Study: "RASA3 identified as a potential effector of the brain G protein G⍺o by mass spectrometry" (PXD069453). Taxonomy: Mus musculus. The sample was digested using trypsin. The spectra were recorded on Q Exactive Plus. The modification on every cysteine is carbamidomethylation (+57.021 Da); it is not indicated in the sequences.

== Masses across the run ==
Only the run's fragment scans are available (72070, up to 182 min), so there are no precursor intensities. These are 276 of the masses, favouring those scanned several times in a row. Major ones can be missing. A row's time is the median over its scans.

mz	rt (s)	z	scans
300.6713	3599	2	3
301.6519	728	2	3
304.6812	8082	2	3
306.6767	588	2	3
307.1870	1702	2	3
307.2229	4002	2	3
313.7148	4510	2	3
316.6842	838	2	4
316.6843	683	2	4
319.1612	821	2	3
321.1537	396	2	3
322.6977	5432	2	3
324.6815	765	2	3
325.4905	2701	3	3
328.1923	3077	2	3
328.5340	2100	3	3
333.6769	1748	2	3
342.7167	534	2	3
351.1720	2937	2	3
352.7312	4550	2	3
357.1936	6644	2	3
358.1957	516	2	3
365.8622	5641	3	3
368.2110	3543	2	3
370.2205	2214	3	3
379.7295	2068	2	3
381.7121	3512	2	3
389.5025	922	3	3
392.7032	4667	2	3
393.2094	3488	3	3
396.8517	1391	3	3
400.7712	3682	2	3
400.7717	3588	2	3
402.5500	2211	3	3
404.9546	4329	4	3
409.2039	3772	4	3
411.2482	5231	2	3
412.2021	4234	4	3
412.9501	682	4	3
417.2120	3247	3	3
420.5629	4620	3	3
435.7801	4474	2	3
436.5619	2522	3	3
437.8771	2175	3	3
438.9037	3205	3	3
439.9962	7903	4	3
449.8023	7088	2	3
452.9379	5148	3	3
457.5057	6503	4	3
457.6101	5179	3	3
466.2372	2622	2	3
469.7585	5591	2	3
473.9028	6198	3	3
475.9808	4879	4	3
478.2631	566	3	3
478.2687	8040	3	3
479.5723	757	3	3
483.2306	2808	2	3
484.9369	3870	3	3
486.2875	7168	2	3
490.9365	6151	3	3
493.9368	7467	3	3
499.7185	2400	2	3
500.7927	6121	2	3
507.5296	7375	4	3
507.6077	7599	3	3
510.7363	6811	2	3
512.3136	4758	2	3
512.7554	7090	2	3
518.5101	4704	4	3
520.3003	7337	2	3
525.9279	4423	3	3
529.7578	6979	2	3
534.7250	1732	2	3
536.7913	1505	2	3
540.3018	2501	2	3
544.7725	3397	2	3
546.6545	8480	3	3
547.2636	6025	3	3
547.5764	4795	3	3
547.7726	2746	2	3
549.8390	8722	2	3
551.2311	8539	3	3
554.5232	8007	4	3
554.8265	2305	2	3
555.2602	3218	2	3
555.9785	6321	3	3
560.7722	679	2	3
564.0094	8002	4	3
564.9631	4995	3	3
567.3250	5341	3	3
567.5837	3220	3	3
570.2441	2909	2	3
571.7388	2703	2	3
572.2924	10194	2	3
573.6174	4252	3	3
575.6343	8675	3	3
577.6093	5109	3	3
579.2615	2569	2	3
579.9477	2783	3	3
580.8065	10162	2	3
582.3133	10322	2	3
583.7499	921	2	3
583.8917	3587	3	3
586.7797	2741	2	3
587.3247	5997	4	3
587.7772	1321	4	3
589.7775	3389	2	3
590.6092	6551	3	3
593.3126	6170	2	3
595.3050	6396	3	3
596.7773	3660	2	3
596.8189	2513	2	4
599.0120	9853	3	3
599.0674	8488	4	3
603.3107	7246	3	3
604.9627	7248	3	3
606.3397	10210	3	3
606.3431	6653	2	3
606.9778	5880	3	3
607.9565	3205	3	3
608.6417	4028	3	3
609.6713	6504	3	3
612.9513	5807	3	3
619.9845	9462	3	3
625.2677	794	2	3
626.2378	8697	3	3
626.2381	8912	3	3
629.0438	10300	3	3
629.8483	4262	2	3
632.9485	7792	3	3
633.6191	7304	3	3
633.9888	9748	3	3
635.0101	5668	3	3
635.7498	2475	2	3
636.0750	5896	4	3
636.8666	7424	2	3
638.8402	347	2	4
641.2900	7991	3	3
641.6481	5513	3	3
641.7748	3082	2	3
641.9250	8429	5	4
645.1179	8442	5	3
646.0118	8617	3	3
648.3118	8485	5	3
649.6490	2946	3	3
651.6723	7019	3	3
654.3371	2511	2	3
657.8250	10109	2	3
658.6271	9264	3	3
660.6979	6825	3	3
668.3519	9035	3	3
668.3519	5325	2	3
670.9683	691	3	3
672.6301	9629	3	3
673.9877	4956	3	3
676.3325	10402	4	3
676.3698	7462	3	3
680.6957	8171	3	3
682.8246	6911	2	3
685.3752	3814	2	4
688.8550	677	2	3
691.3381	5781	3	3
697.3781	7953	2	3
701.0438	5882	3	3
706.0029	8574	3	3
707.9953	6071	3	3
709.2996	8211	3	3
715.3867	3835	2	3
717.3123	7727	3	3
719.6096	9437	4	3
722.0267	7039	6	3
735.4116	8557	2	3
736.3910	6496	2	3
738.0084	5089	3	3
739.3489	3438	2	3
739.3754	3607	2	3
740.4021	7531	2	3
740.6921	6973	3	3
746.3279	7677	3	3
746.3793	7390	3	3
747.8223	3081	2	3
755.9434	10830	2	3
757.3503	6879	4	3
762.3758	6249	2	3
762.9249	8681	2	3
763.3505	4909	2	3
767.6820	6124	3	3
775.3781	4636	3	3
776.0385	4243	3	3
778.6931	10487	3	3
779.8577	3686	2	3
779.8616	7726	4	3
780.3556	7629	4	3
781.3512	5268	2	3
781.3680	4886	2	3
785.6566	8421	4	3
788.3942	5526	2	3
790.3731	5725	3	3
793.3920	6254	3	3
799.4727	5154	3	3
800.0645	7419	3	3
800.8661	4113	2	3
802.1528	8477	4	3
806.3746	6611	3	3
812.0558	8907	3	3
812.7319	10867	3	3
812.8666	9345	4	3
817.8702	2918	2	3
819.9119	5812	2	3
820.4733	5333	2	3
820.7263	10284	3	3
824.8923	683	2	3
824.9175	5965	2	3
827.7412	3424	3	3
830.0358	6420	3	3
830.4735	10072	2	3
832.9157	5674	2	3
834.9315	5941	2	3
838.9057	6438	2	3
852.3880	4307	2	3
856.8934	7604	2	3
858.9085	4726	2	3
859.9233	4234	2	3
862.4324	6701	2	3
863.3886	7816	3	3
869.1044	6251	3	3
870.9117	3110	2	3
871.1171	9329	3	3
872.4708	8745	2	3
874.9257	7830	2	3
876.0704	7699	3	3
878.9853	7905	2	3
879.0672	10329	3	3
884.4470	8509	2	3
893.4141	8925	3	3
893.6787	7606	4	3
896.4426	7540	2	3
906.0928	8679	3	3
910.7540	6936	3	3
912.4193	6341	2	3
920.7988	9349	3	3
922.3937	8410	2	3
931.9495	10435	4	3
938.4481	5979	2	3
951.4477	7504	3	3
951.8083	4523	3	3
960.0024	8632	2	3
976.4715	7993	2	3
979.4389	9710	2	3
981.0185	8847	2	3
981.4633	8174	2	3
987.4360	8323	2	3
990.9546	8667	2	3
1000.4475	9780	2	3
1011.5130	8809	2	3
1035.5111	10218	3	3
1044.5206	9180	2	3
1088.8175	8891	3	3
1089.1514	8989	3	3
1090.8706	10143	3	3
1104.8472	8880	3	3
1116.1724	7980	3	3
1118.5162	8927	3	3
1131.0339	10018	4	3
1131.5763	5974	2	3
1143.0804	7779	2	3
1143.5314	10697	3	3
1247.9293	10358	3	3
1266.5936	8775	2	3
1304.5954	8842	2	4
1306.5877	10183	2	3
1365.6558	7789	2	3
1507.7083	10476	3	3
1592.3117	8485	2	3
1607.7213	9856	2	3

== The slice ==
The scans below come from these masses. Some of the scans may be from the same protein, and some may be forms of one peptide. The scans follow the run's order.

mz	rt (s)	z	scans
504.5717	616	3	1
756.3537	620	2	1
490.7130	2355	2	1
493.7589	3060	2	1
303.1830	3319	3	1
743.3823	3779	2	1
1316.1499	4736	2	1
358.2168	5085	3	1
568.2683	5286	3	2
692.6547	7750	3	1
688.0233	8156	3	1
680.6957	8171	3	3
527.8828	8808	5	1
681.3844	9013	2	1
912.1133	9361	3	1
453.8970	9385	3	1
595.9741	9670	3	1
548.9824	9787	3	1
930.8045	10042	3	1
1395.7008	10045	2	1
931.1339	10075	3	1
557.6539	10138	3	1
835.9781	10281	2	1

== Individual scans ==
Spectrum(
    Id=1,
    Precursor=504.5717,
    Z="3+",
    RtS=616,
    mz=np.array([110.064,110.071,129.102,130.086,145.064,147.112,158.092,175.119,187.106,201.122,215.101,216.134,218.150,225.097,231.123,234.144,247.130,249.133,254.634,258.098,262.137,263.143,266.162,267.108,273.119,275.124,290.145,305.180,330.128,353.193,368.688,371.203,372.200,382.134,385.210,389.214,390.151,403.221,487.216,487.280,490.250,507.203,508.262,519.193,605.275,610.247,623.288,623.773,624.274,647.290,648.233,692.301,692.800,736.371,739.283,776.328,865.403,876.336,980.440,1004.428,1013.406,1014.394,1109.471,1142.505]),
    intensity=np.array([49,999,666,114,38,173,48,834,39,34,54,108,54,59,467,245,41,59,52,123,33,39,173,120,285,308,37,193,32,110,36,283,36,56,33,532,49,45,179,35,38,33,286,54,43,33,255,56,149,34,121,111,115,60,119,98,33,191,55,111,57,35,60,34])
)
Ion assignments:
mz,ion
147.11,y1 +K
234.14,y2 +S
371.20,y3 +H
508.26,y4 +H
254.63,y4++
623.29,y5 +D
736.37,y6 +I
368.69,y6++
865.40,y7 +E
980.44,y8 +D
1109.47,y9 +E
623.77,y10++ +H
692.30,y11++ +H
266.16,b2 +KH
403.22,b3 +H
647.29,b5 +ED
776.33,b6 +E
1004.43,b8 +ID
129.10,y1-H2O
130.09,y1-NH3
216.13,y2-H2O
353.19,y3-H2O
490.25,y4-H2O
605.28,y5-H2O
249.13,b2-NH3
385.21,b3-H2O
225.10,int(HS)
247.13,int(HH-CO)
267.11,int(HE)
275.12,int(HH)
382.13,int(HED)
390.15,int(DHH)
519.19,int(HHED)
110.07,imm H
692.80,y11++ isotope
Best match: KHHEDEIDHHSK
ID confidence: near certain, 99%

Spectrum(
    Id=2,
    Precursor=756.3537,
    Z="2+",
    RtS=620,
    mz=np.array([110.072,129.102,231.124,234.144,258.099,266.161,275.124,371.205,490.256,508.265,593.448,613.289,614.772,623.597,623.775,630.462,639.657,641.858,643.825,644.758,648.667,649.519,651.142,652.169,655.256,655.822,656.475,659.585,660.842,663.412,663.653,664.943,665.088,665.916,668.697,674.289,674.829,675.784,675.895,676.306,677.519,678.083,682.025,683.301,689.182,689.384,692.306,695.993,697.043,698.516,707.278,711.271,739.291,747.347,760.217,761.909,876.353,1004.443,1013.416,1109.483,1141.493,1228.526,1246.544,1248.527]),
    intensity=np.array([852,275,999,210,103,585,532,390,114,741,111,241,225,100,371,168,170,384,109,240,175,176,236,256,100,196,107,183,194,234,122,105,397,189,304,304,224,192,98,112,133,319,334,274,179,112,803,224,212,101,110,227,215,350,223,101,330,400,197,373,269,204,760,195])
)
Same neutral mass as scan 1, in a different charge state and at about the same time. The peaks in common include scan 1's b2, b8, y2, y3, y4, y9, y10++ and y11++.
Ion assignments:
mz,ion
234.14,y2 +SK
371.21,y3 +H
508.27,y4 +H
1109.48,y9
1246.54,y10 +H
623.78,y10++
692.31,y11++ +H
266.16,b2 +KH
1004.44,b8
1141.49,b9 +H
683.30,b11++ +HS
129.10,y1-H2O
490.26,y4-H2O
1228.53,y10-H2O
614.77,y10-H2O++
674.29,b11-H2O++
747.35,parent-H2O++
275.12,int(HH)
110.07,imm H
Best match: KHHEDEIDHHSK
ID confidence: near certain, 99%

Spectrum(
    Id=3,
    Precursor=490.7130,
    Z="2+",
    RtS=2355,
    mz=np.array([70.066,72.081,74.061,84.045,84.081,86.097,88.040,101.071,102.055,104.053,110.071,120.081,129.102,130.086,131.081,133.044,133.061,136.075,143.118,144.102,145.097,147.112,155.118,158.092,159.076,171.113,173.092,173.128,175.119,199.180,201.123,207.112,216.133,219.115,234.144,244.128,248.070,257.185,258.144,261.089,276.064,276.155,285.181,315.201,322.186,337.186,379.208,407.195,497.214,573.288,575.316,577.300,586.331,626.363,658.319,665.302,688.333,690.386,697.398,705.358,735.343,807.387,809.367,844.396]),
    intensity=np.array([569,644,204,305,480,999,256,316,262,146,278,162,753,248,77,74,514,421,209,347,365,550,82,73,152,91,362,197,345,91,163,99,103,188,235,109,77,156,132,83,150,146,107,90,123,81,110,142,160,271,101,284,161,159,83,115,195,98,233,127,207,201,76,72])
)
Ion assignments:
mz,ion
147.11,y1 +K
276.16,y2 +E
407.20,y3 +M
577.30,y5 +GL
705.36,y6 +Q
276.06,b2 +DC
129.10,y1-H2O
130.09,y1-NH3
258.14,y2-H2O
688.33,y6-NH3
88.04,a1
248.07,a2
84.05,imm E-H2O
84.08,imm K-NH3
86.10,imm L/I
101.07,imm Q
102.06,imm E
104.05,imm M
133.04,imm C(cam)
Best match: DCQGLMEK
ID confidence: near certain, 99%

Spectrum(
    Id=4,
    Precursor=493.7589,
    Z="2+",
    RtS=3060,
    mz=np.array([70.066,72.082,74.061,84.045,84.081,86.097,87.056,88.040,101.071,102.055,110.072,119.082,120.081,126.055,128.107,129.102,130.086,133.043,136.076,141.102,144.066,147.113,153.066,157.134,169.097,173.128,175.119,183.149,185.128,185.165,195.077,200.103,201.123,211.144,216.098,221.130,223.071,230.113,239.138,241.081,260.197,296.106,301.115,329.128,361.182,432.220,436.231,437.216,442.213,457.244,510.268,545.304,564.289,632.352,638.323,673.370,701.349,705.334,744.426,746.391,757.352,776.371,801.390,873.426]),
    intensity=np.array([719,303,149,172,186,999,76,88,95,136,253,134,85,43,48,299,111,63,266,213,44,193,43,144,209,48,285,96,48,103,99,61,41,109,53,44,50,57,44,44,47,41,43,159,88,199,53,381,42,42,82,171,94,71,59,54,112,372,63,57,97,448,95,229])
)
Ion assignments: none made
Best match: no confident match

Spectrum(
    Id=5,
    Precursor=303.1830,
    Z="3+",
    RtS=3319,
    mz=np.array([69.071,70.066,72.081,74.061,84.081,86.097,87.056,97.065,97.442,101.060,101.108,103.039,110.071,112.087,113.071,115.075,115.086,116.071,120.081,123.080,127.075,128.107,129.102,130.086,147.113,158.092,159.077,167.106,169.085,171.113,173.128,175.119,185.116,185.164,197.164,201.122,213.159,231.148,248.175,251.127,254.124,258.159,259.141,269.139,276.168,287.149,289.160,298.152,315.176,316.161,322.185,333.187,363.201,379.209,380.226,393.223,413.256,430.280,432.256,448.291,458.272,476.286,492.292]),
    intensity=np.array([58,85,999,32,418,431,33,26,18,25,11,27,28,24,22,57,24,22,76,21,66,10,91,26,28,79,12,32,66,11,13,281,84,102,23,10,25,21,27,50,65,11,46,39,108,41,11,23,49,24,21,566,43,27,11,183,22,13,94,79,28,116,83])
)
Ion assignments:
mz,ion
175.12,y1 +R
333.19,y3 +GT
432.26,y4 +V
276.17,b2 +KF
363.20,b3 +S
476.29,b4 +I
158.09,y1-NH3
315.18,y3-H2O
316.16,y3-NH3
258.16,b2-H2O
259.14,b2-NH3
458.27,b4-H2O
101.11,a1
248.18,a2
448.29,a4
159.08,int(GT)
173.13,int(SI-CO)
185.16,int(IV-CO)
201.12,int(SI)
213.16,int(IV)
72.08,imm V
74.06,imm T
84.08,imm K-NH3
86.10,imm L/I
112.09,imm R-NH3
120.08,imm F
Best match: KFSIVGTR
ID confidence: very likely, 95%

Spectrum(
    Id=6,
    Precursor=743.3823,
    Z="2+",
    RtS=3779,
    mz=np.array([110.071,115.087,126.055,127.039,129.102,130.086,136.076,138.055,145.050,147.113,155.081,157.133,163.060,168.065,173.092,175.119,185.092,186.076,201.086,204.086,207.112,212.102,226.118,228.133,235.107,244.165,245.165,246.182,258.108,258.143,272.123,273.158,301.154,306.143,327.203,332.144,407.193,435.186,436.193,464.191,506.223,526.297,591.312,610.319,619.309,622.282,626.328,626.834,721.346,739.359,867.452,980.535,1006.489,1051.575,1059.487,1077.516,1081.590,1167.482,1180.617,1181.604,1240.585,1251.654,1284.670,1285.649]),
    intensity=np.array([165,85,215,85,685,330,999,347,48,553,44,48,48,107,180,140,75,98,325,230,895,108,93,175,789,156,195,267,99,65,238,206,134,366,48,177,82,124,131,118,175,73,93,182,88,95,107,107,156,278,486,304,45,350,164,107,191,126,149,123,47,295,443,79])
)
Ion assignments:
mz,ion
147.11,y1 +K
246.18,y2 +V
610.32,y5 +NSY
739.36,y6 +E
867.45,y7 +K
980.54,y8 +L
1051.58,y9 +A
526.30,y9++
1180.62,y10 +E
1251.65,y11 +A
626.33,y11++
235.11,b2 +AY
306.14,b3 +A
435.19,b4 +E
506.22,b5 +A
619.31,b6 +L
1077.52,b10
1240.59,b11 +Y
129.10,y1-H2O
130.09,y1-NH3
721.35,y6-H2O
207.11,a2
407.19,a4
591.31,a6
173.09,int(AE-CO)
201.09,int(AE)
258.14,int(KE)
272.12,int(AEA)
136.08,imm Y
626.83,y11++ isotope
Best match: AYAEALKENSYVK
ID confidence: near certain, 99%

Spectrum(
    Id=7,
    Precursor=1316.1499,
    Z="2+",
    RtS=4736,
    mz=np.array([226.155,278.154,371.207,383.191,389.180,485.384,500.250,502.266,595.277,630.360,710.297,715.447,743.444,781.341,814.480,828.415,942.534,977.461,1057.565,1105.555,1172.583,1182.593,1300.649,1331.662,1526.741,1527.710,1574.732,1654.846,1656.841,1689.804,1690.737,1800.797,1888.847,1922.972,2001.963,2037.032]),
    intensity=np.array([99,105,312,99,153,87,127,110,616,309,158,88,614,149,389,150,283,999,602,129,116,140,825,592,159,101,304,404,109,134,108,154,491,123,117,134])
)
Ion assignments:
mz,ion
278.15,y2 +KM
595.28,y5 +SET
710.30,y6 +D
781.34,y7 +A
977.46,y9 +PV
1105.56,y10 +K
1331.66,y12 +PE
1574.73,y14 +NE
1888.85,y17 +AQD
2001.96,y18 +I
226.16,b2 +KP
630.36,b5 +YQL
743.44,b6 +I
814.48,b7 +A
942.53,b8 +Q
1057.57,b9 +D
1300.65,b11 +NE
1526.74,b13 +PE
1654.85,b14 +K
2037.03,b18
1800.80,y16-NH3
371.21,b3-H2O
500.25,b4-NH3
715.45,a6
383.19,int(PVAD)
389.18,int(PYQ)
502.27,int(PYQL)
Best match: KPYQLIAQDNEPEKPVADSETKM
ID confidence: near certain, 99%

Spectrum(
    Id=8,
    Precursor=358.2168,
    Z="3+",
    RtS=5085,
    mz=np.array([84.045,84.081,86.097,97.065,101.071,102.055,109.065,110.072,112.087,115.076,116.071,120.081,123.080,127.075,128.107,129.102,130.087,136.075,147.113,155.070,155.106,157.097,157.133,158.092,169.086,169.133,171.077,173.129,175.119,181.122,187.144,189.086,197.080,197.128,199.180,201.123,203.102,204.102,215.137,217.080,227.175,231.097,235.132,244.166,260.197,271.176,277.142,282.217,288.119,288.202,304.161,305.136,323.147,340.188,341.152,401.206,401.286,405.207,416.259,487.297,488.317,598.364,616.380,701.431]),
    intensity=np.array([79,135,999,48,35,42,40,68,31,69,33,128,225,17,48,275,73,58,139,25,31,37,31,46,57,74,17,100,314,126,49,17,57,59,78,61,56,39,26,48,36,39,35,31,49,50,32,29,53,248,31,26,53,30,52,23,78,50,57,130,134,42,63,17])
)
Ion assignments:
mz,ion
175.12,y1 +R
288.20,y2 +L
401.29,y3 +I
488.32,y4 +S
616.38,y6 +GA
227.18,b2 +II
158.09,y1-NH3
271.18,y2-NH3
598.36,y6-H2O
199.18,a2
288.12,int(TEG)
84.05,imm E-H2O
86.10,imm L/I
102.06,imm E
112.09,imm R-NH3
Best match: IITEGASILR
ID confidence: near certain, 99%

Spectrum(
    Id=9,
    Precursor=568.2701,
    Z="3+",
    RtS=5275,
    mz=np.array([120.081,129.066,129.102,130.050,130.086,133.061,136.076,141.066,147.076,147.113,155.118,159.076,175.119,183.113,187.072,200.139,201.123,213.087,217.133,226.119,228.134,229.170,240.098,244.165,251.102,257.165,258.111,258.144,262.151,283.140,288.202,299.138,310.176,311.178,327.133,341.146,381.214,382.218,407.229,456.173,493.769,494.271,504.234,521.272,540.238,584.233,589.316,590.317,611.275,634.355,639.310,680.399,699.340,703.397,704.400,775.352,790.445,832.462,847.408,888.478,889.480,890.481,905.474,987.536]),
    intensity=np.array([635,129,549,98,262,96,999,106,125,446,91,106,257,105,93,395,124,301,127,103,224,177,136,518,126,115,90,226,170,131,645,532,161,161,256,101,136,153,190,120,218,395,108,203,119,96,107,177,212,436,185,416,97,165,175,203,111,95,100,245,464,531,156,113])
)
Ion assignments:
mz,ion
175.12,y1 +R
262.15,y2 +S
611.28,y5 +SFD
540.24,b5
639.31,b6 +V
120.08,imm F
Best match: DSTHVVPQDISFDSR
ID confidence: very likely, 90%

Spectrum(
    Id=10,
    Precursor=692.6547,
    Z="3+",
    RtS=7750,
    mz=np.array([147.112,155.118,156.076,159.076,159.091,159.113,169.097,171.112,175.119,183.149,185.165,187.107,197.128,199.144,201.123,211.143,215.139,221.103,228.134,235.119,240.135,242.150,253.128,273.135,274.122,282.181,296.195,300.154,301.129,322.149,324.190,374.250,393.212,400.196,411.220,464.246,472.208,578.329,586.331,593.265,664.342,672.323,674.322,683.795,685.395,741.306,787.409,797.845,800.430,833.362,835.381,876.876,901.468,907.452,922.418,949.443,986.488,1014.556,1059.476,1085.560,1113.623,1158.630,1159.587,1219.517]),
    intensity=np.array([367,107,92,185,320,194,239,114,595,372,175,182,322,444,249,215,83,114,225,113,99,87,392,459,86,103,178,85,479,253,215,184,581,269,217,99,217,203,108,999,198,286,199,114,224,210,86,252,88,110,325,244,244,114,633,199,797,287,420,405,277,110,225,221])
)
Ion assignments:
mz,ion
175.12,y1 +R
472.21,y3 +CH
672.32,y5 +SI
835.38,y6 +Y
922.42,y7 +S
1059.48,y8 +H
1219.52,y9 +C
683.80,y10++ +F
741.31,y11++ +D
797.85,y12++ +L
833.36,y13++ +A
876.88,y14++ +S
324.19,b3 +(-17.03)-QIV
411.22,b4 +S
393.21,b4-H2O
464.25,b5-H2O
197.13,a2
296.20,a3
300.15,int(ALD)
Best match: (-17.03)-QIVSALDFCHSYSICHR
ID confidence: near certain, 99%

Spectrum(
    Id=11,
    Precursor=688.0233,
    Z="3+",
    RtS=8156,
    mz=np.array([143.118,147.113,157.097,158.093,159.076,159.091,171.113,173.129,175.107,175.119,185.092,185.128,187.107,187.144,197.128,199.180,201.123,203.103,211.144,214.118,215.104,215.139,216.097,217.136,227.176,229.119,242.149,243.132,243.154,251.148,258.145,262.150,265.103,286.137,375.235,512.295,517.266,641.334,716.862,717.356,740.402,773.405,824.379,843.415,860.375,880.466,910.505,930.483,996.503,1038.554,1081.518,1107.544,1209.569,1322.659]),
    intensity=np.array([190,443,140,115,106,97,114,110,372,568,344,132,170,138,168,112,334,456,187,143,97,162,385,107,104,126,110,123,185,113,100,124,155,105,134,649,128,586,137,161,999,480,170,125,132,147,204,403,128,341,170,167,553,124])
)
Ion assignments:
mz,ion
175.12,y1 +R
262.15,y2 +S
375.24,y3 +L
512.30,y4 +H
641.33,y5 +E
740.40,y6 +V
910.51,y8 +GI
1038.55,y10 +GA
716.86,y14++
773.41,y15++ +L
930.48,y18++ +TNV
203.10,b2 +TT
517.27,b5 +TNV
824.38,b8 +LGD(+21.98)
1081.52,b11 +SLG
1209.57,b13 +AG
1322.66,b14 +I
158.09,y1-NH3
185.09,b2-H2O
286.14,b3-H2O
175.11,a2
143.12,int(LG-CO)
171.11,int(LG)
173.13,int(SL-CO)
201.12,int(SL)
214.12,int(NV)
216.10,int(TN)
229.12,int(VE)
242.15,int(LGA)
251.15,int(HL)
258.15,int(SLG)
Best match: TTTNVLGDSLGAGIVEHLSR, carrying a sodium ion in place of a proton (+21.982 Da) at an undetermined site
ID confidence: very likely, 90%

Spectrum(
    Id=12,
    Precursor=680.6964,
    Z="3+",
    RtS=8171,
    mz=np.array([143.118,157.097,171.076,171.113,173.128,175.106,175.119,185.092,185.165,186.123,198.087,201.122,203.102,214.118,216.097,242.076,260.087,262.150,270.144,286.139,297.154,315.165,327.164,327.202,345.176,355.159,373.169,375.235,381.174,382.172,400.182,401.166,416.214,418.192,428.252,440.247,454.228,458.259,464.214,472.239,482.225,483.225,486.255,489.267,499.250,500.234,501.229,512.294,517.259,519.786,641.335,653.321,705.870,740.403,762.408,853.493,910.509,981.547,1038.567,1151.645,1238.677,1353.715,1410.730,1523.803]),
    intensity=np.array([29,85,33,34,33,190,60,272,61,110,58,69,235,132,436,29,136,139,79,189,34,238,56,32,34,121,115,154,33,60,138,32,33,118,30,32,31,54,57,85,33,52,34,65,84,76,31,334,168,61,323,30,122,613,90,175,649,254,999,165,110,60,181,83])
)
Against scan 11, this peptide measures about 21.98 Da lighter. Recurring here: scan 11's y1, y2, y3, y4, y5, y6, y8 and y10. Moved by the same mass, divided by the ion's charge: scan 11's y14++ to 705.87, y15++ to 762.41.
Ion assignments:
mz,ion
175.12,y1 +R
262.15,y2 +S
375.24,y3 +L
512.29,y4 +H
641.34,y5 +E
740.40,y6 +V
853.49,y7 +I
910.51,y8 +G
981.55,y9 +A
1038.57,y10 +G
519.79,y10++
1151.65,y11 +L
1238.68,y12 +S
1353.72,y13 +D
1410.73,y14 +G
705.87,y14++
1523.80,y15 +L
762.41,y15++
203.10,b2 +TT
418.19,b4 +TN
517.26,b5 +V
185.09,b2-H2O
286.14,b3-H2O
400.18,b4-H2O
401.17,b4-NH3
499.25,b5-H2O
500.23,b5-NH3
175.11,a2
489.27,a5
143.12,int(LG-CO)
171.11,int(LG)
173.13,int(SL-CO)
186.12,int(NV-CO)
198.09,int(TN-H2O)
201.12,int(SL)
214.12,int(NV)
216.10,int(TN)
242.08,int(GDS-H2O)
260.09,int(GDS)
297.15,int(TNV-H2O)
315.17,int(TNV)
327.20,int(NVL)
373.17,int(LGDS)
416.21,int(TTNV)
428.25,int(TNVL)
Best match: TTTNVLGDSLGAGIVEHLSR
ID confidence: near certain, 99%

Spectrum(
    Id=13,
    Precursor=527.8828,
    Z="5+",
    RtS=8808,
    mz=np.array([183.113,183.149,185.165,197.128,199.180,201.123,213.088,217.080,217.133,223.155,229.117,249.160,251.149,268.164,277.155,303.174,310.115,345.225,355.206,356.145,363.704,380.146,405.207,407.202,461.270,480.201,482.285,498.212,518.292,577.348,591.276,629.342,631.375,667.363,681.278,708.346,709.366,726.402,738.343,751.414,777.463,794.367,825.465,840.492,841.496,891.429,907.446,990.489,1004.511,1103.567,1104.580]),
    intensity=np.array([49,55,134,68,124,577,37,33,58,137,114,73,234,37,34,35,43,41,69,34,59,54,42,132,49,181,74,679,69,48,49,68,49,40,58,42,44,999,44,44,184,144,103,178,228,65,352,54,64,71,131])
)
Ion assignments:
mz,ion
345.23,y3 +LGR
482.29,y4 +H
629.34,y5 +F
726.40,y6 +P
363.70,y6++
825.47,y7 +V
251.15,b2 +HI
498.21,b4 +SC
708.35,b6 +PL
709.37,y6-NH3
480.20,b4-H2O
223.16,a2
183.11,int(IS-H2O)
197.13,int(PV)
201.12,int(IS)
213.09,int(DP)
Best match: HISCPLLILHAEDDPVVPFHLGR
ID confidence: very likely, 90%

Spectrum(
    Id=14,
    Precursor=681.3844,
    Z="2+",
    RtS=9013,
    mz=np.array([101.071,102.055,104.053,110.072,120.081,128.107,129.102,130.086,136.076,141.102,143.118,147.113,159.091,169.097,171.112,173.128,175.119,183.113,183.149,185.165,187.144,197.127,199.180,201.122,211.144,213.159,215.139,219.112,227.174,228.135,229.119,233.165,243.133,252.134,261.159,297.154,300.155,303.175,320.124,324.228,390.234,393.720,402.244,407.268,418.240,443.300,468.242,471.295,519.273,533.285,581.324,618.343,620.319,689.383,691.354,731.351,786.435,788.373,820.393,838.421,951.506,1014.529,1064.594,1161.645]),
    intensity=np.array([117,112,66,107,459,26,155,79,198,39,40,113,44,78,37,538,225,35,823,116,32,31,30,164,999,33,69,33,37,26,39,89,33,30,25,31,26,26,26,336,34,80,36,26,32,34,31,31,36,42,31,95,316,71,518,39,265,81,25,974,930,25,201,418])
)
Ion assignments:
mz,ion
175.12,y1 +R
303.18,y2 +Q
402.24,y3 +V
533.29,y4 +M
620.32,y5 +S
691.35,y6 +A
838.42,y7 +F
951.51,y8 +L
1064.59,y9 +L
1161.65,y10 +P
581.32,y10++
201.12,b2 +TV
183.11,b2-H2O
173.13,a2
183.15,int(PL-CO)
197.13,int(VP)
199.18,int(LL-CO)
211.14,int(PL)
219.11,int(FA)
227.17,int(LL)
228.14,int(VQ)
233.17,int(LF-CO)
261.16,int(LF)
324.23,int(PLL)
471.30,int(PLLF)
101.07,imm Q
104.05,imm M
120.08,imm F
Best match: TVPLLFASMVQR
ID confidence: near certain, 99%

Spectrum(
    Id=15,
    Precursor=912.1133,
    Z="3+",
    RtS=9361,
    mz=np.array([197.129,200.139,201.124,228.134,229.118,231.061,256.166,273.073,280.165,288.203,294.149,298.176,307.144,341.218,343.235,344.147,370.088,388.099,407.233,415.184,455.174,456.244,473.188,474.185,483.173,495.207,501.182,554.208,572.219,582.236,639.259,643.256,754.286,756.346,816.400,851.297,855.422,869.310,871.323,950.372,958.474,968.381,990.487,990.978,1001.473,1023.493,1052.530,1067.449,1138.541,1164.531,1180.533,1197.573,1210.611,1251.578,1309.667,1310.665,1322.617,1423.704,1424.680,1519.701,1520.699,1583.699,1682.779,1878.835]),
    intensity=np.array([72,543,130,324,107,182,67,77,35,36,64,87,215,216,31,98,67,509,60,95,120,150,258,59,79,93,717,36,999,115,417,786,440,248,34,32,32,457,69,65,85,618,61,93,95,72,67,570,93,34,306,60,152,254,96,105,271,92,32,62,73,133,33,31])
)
Ion assignments:
mz,ion
294.15,y2 +M(+15.99)K
407.23,y3 +L
816.40,y6 +FFD
1001.47,y8 +GQ
1138.54,y9 +H
1583.70,y13
1682.78,y14 +V
990.49,y17++ +PVT
1197.57,y21++
1310.67,y23++ +LL
228.13,b2 +NL
341.22,b3 +L
456.24,b4 +D
1164.53,b21++
343.24,y3-CH4SO
1519.70,y13-CH4SO
958.47,y17-CH4SO++
200.14,a2
1520.70,y13-CH4SO isotope
Best match: NLLDIDAPVTVCGDIHGQFFDLM(+15.99)K
ID confidence: near certain, 99%

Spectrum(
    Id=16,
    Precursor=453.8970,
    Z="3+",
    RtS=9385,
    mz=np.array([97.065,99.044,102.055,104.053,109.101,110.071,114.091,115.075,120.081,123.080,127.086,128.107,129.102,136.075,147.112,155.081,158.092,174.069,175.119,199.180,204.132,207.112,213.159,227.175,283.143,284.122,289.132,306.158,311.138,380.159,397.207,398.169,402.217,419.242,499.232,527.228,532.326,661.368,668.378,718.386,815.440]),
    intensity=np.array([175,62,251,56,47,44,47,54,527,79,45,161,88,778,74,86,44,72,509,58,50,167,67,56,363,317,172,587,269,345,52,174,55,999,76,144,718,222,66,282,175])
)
Ion assignments:
mz,ion
175.12,y1 +R
306.16,y2 +M
419.24,y3 +L
532.33,y4 +L
661.37,y5 +E
718.39,y6 +G
815.44,y7 +P
311.14,b2 +YF
398.17,b3 +S
158.09,y1-NH3
289.13,y2-NH3
402.22,y3-NH3
380.16,b3-H2O
527.23,b4-H2O
283.14,a2
127.09,int(PG-CO)
155.08,int(PG)
199.18,int(LL-CO)
227.18,int(LL)
284.12,int(PGE)
397.21,int(PGEL)
102.06,imm E
104.05,imm M
120.08,imm F
136.08,imm Y
Best match: YFSFPGELLMR
ID confidence: near certain, 99%

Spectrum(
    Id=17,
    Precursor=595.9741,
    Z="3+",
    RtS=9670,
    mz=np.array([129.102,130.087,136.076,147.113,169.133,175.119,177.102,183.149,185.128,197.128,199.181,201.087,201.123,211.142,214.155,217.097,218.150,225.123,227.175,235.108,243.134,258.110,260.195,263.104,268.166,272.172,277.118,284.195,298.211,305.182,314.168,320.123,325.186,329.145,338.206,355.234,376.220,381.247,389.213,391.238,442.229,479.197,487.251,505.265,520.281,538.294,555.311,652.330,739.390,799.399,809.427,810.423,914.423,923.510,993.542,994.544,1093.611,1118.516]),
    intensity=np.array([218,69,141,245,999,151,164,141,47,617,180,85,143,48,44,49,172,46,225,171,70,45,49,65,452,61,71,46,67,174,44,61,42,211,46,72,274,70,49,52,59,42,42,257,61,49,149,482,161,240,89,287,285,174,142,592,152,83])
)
Ion assignments:
mz,ion
147.11,y1 +K
218.15,y2 +A
305.18,y3 +S
376.22,y4 +A
505.27,y5 +E
652.33,y6 +F
799.40,y7 +F
914.42,y8 +D
1118.52,y10 +GF
227.18,b2 +LL
298.21,b3 +A
555.31,b5 +EQ
129.10,y1-H2O
130.09,y1-NH3
201.12,y2-NH3
487.25,y5-H2O
199.18,a2
320.12,int(GFD)
329.15,int(AEQ)
442.23,int(LAEQ)
Best match: LLAEQLGFDFFEASAK
ID confidence: near certain, 99%

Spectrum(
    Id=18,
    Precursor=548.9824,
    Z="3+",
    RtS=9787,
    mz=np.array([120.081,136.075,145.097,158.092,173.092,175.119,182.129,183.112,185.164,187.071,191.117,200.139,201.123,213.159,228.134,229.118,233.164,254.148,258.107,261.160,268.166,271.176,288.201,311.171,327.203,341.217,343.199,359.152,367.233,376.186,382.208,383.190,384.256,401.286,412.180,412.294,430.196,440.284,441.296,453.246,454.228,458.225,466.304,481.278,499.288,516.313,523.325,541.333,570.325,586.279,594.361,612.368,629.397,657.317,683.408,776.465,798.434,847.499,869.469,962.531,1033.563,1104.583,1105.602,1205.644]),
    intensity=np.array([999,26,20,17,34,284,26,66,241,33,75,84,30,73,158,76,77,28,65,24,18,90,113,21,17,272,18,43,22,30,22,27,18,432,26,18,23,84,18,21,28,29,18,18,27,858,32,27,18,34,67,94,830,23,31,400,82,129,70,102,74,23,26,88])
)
Ion assignments:
mz,ion
175.12,y1 +R
288.20,y2 +I
401.29,y3 +L
516.31,y4 +D
629.40,y5 +L
776.47,y6 +F
847.50,y7 +A
962.53,y8 +D
1033.56,y9 +A
1205.64,y11 +TA
213.16,b2 +IV
341.22,b3 +Q
440.28,b4 +V
541.33,b5 +T
612.37,b6 +A
683.41,b7 +A
798.43,b8 +D
869.47,b9 +A
158.09,y1-NH3
271.18,y2-NH3
384.26,y3-NH3
499.29,y4-NH3
523.33,b5-H2O
594.36,b6-H2O
185.16,a2
412.29,a4
145.10,int(TA-CO)
173.09,int(TA)
183.11,int(VT-H2O)
187.07,int(AD)
200.14,int(VQ-CO)
201.12,int(VT)
228.13,int(VQ)
229.12,int(LD)
233.16,int(FL-CO)
258.11,int(AAD)
261.16,int(FL)
327.20,int(VQV)
343.20,int(VTAA)
359.15,int(TAAD)
376.19,int(FLD)
120.08,imm F
Best match: IVQVTAADAFLDLIR
ID confidence: near certain, 99%

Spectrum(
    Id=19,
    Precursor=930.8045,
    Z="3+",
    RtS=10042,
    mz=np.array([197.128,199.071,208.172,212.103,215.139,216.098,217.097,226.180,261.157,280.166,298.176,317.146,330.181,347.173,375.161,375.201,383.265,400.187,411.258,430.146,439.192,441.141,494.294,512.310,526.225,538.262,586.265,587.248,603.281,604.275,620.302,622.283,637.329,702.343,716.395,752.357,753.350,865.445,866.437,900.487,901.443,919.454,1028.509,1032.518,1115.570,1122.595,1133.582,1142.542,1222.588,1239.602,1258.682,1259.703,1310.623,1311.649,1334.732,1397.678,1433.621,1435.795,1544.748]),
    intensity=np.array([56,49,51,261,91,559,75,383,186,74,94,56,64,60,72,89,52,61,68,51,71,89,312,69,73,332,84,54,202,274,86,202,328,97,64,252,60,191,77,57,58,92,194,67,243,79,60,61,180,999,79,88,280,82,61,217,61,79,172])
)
Ion assignments:
mz,ion
261.16,y2 +NK
375.20,y3 +N
538.26,y4 +Y
637.33,y5 +V
752.36,y6 +D
865.45,y7 +L
1028.51,y8 +Y
1142.54,y9 +N
1239.60,y10 +P
620.30,y10++
1310.62,y11 +A
1397.68,y12 +S
1544.75,y13 +F
216.10,b2 +SQ
317.15,b3 +T
622.28,b6 +TGF
919.45,b9 +PSL
1032.52,b10 +I
1133.58,b11 +T
1222.59,y10-NH3
199.07,b2-NH3
400.19,b4-H2O
604.28,b6-H2O
901.44,b9-H2O
1115.57,b11-H2O
197.13,int(IT-H2O)
212.10,int(PN)
215.14,int(IT)
280.17,int(PSL-H2O)
298.18,int(PSL)
411.26,int(PSLI)
512.31,int(PSLIT)
603.28,int(PNYLD)
702.34,int(PNYLDV)
Best match: SQTTGFPSLITIFSAPNYLDVYNNK
ID confidence: near certain, 99%

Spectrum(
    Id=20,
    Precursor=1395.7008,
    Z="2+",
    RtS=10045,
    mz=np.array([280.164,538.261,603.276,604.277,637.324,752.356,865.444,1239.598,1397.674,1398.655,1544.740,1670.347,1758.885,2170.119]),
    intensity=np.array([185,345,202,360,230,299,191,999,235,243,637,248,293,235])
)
The same neutral mass as scan 19, in a different charge state and at about the same time. Recurring here: scan 19's y4, y5, y6, y7, y10, y12 and y13.
Ion assignments:
mz,ion
538.26,y4
637.32,y5 +V
752.36,y6 +D
865.44,y7 +L
1239.60,y10 +PNY
1397.67,y12 +SA
1544.74,y13 +F
1758.89,y15 +TI
604.28,b6-H2O
603.28,int(PNYLD)
Best match: SQTTGFPSLITIFSAPNYLDVYNNK
ID confidence: very likely, 90%

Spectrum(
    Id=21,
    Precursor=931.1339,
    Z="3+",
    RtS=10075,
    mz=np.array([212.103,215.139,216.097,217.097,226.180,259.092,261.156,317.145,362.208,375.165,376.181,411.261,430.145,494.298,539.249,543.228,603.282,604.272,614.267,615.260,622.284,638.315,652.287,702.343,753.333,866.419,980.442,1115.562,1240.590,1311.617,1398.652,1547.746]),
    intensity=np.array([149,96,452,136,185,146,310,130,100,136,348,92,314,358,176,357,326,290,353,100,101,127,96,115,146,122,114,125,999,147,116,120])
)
Relative to scan 19, this peptide measures about 0.99 Da heavier. Shared peaks include that scan's b2, b3, b6 and y2. Shifted by that mass: scan 19's y3 to 376.18, y4 to 539.25, y5 to 638.32, y6 to 753.33, y7 to 866.42.
Ion assignments:
mz,ion
261.16,y2 +NK
376.18,y3 +N(+0.98)
539.25,y4 +Y
638.32,y5 +V
753.33,y6 +D
866.42,y7 +L
1240.59,y10 +PNY
1311.62,y11 +A
1398.65,y12 +S
216.10,b2 +SQ
317.15,b3 +T
622.28,b6 +TGF
604.27,b6-H2O
1115.56,b11-H2O
212.10,int(PN)
215.14,int(IT)
362.21,int(TIF)
375.17,int(PNY)
411.26,int(PSLI)
702.34,int(PNYLDV)
Best match: SQTTGFPSLITIFSAPNYLDVYN(+0.98)NK
ID confidence: very likely, 95%
Not ruled out: SQTTGFPSLITIFSAPNYLDVYNN(+0.98)K - long shot, 5%
The site of the modification is ambiguous.

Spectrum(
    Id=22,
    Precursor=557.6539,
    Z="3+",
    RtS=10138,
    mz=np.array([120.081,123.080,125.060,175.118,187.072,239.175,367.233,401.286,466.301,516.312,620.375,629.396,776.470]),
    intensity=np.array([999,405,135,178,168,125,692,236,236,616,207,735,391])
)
Compared with scan 18, this peptide measures about 26.01 Da heavier. The peaks in common include scan 18's y1, y3, y4, y5 and y6. Moved by the same mass: scan 18's b2 to 239.18, b3 to 367.23, b4 to 466.30.
Ion assignments:
mz,ion
175.12,y1 +R
401.29,y3 +LI
516.31,y4 +D
629.40,y5 +L
776.47,y6 +F
239.18,b2 +(+26.02)-IV
367.23,b3 +Q
466.30,b4 +V
620.38,b6-H2O
187.07,int(AD)
120.08,imm F
Best match: (+26.02)-IVQVTAADAFLDLIR
ID confidence: very likely, 90%

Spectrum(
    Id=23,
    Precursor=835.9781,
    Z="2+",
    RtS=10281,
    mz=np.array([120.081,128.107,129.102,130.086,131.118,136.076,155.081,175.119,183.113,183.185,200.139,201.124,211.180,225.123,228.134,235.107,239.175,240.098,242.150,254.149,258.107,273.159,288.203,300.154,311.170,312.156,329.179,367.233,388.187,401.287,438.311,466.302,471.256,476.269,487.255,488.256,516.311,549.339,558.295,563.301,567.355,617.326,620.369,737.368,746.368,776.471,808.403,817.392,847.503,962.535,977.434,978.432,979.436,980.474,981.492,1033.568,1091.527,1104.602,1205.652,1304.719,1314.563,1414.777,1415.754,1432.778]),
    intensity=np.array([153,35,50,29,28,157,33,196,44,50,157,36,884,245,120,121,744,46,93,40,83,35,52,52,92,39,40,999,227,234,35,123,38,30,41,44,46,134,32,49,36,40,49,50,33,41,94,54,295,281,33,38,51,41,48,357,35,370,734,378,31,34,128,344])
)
The same neutral mass as scan 22, in a different charge state, but 2 min later. The peaks in common include scan 22's b2, b3, b4, y1, y3, y4 and y6.
Ion assignments:
mz,ion
175.12,y1 +R
288.20,y2 +I
401.29,y3 +L
516.31,y4 +D
776.47,y6 +FL
847.50,y7 +A
962.54,y8 +D
1033.57,y9 +A
1104.60,y10 +A
1205.65,y11 +T
1304.72,y12 +V
1432.78,y13 +Q
239.18,b2 +(+26.02)-IV
367.23,b3 +Q
466.30,b4 +V
567.36,b5 +T
1414.78,y13-H2O
1415.75,y13-NH3
549.34,b5-H2O
211.18,a2
438.31,a4
183.11,int(VT-H2O)
200.14,int(VQ-CO)
201.12,int(VT)
228.13,int(VQ)
258.11,int(AAD)
311.17,int(QVT-H2O)
329.18,int(QVT)
120.08,imm F
Best match: (+26.02)-IVQVTAADAFLDLIR
ID confidence: very likely, 85%

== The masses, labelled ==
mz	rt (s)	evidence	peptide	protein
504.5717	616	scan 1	KHHEDEIDHHSK	Atp5if1
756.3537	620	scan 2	KHHEDEIDHHSK	Atp5if1
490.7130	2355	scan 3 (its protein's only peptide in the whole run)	DCQGLMEK	Pde4b (rests on one peptide)
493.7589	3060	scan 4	unknown	-
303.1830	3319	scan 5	KFSIVGTR	Tmod1
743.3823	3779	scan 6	AYAEALKENSYVK	Tmod1
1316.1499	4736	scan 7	KPYQLIAQDNEPEKPVADSETKM	Slc1a3
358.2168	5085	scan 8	IITEGASILR	Ppp3ca
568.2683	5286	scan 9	DSTHVVPQDISFDSR	Tenm1
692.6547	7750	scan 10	(-17.03)-QIVSALDFCHSYSICHR	Brsk1
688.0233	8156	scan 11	TTTNVLGDSLGAGIVEHLSR with a sodium ion in place of a proton (+21.982 Da); the site is not settled	Slc1a3
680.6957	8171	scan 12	TTTNVLGDSLGAGIVEHLSR	Slc1a3
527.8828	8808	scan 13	HISCPLLILHAEDDPVVPFHLGR	Abhd12
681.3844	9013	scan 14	TVPLLFASMVQR	Slc27a4
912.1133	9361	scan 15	NLLDIDAPVTVCGDIHGQFFDLM(+15.99)K	Ppp3ca
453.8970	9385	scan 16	YFSFPGELLMR	Slc1a3 (or a close relative)
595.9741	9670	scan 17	LLAEQLGFDFFEASAK	Rab3b
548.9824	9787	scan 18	IVQVTAADAFLDLIR	Slc1a3
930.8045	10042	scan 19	SQTTGFPSLITIFSAPNYLDVYNNK	Ppp3ca (or a close relative)
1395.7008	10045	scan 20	SQTTGFPSLITIFSAPNYLDVYNNK	Ppp3ca (or a close relative)
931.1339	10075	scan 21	SQTTGFPSLITIFSAPNYLDVYN(+0.98)NK (site uncertain)	Ppp3ca (or a close relative)
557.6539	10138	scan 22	(+26.02)-IVQVTAADAFLDLIR	Slc1a3
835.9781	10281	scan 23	(+26.02)-IVQVTAADAFLDLIR	Slc1a3

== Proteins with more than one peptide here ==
- Scans 5 and 6: 2 peptides of Tropomodulin-1 (Tmod1, P49813). These scans cover residues 215-235 of its 359 residues.
- Scans 7, 11, 12, 16, 18, 22 and 23: 4 peptides of Excitatory amino acid transporter 1 (Slc1a3, P56564). These scans cover residues 80-90, 161-175, 480-499 and 521-543 of its 543 residues. 1 of the peptides could also come from a close relative.
- Scans 8, 15, 19, 20 and 21: 3 peptides of Protein phosphatase 3 catalytic subunit alpha (Ppp3ca, P63328). These scans cover residues 64-73, 77-100 and 294-318 of its 521 residues. 1 of the peptides could also come from a close relative.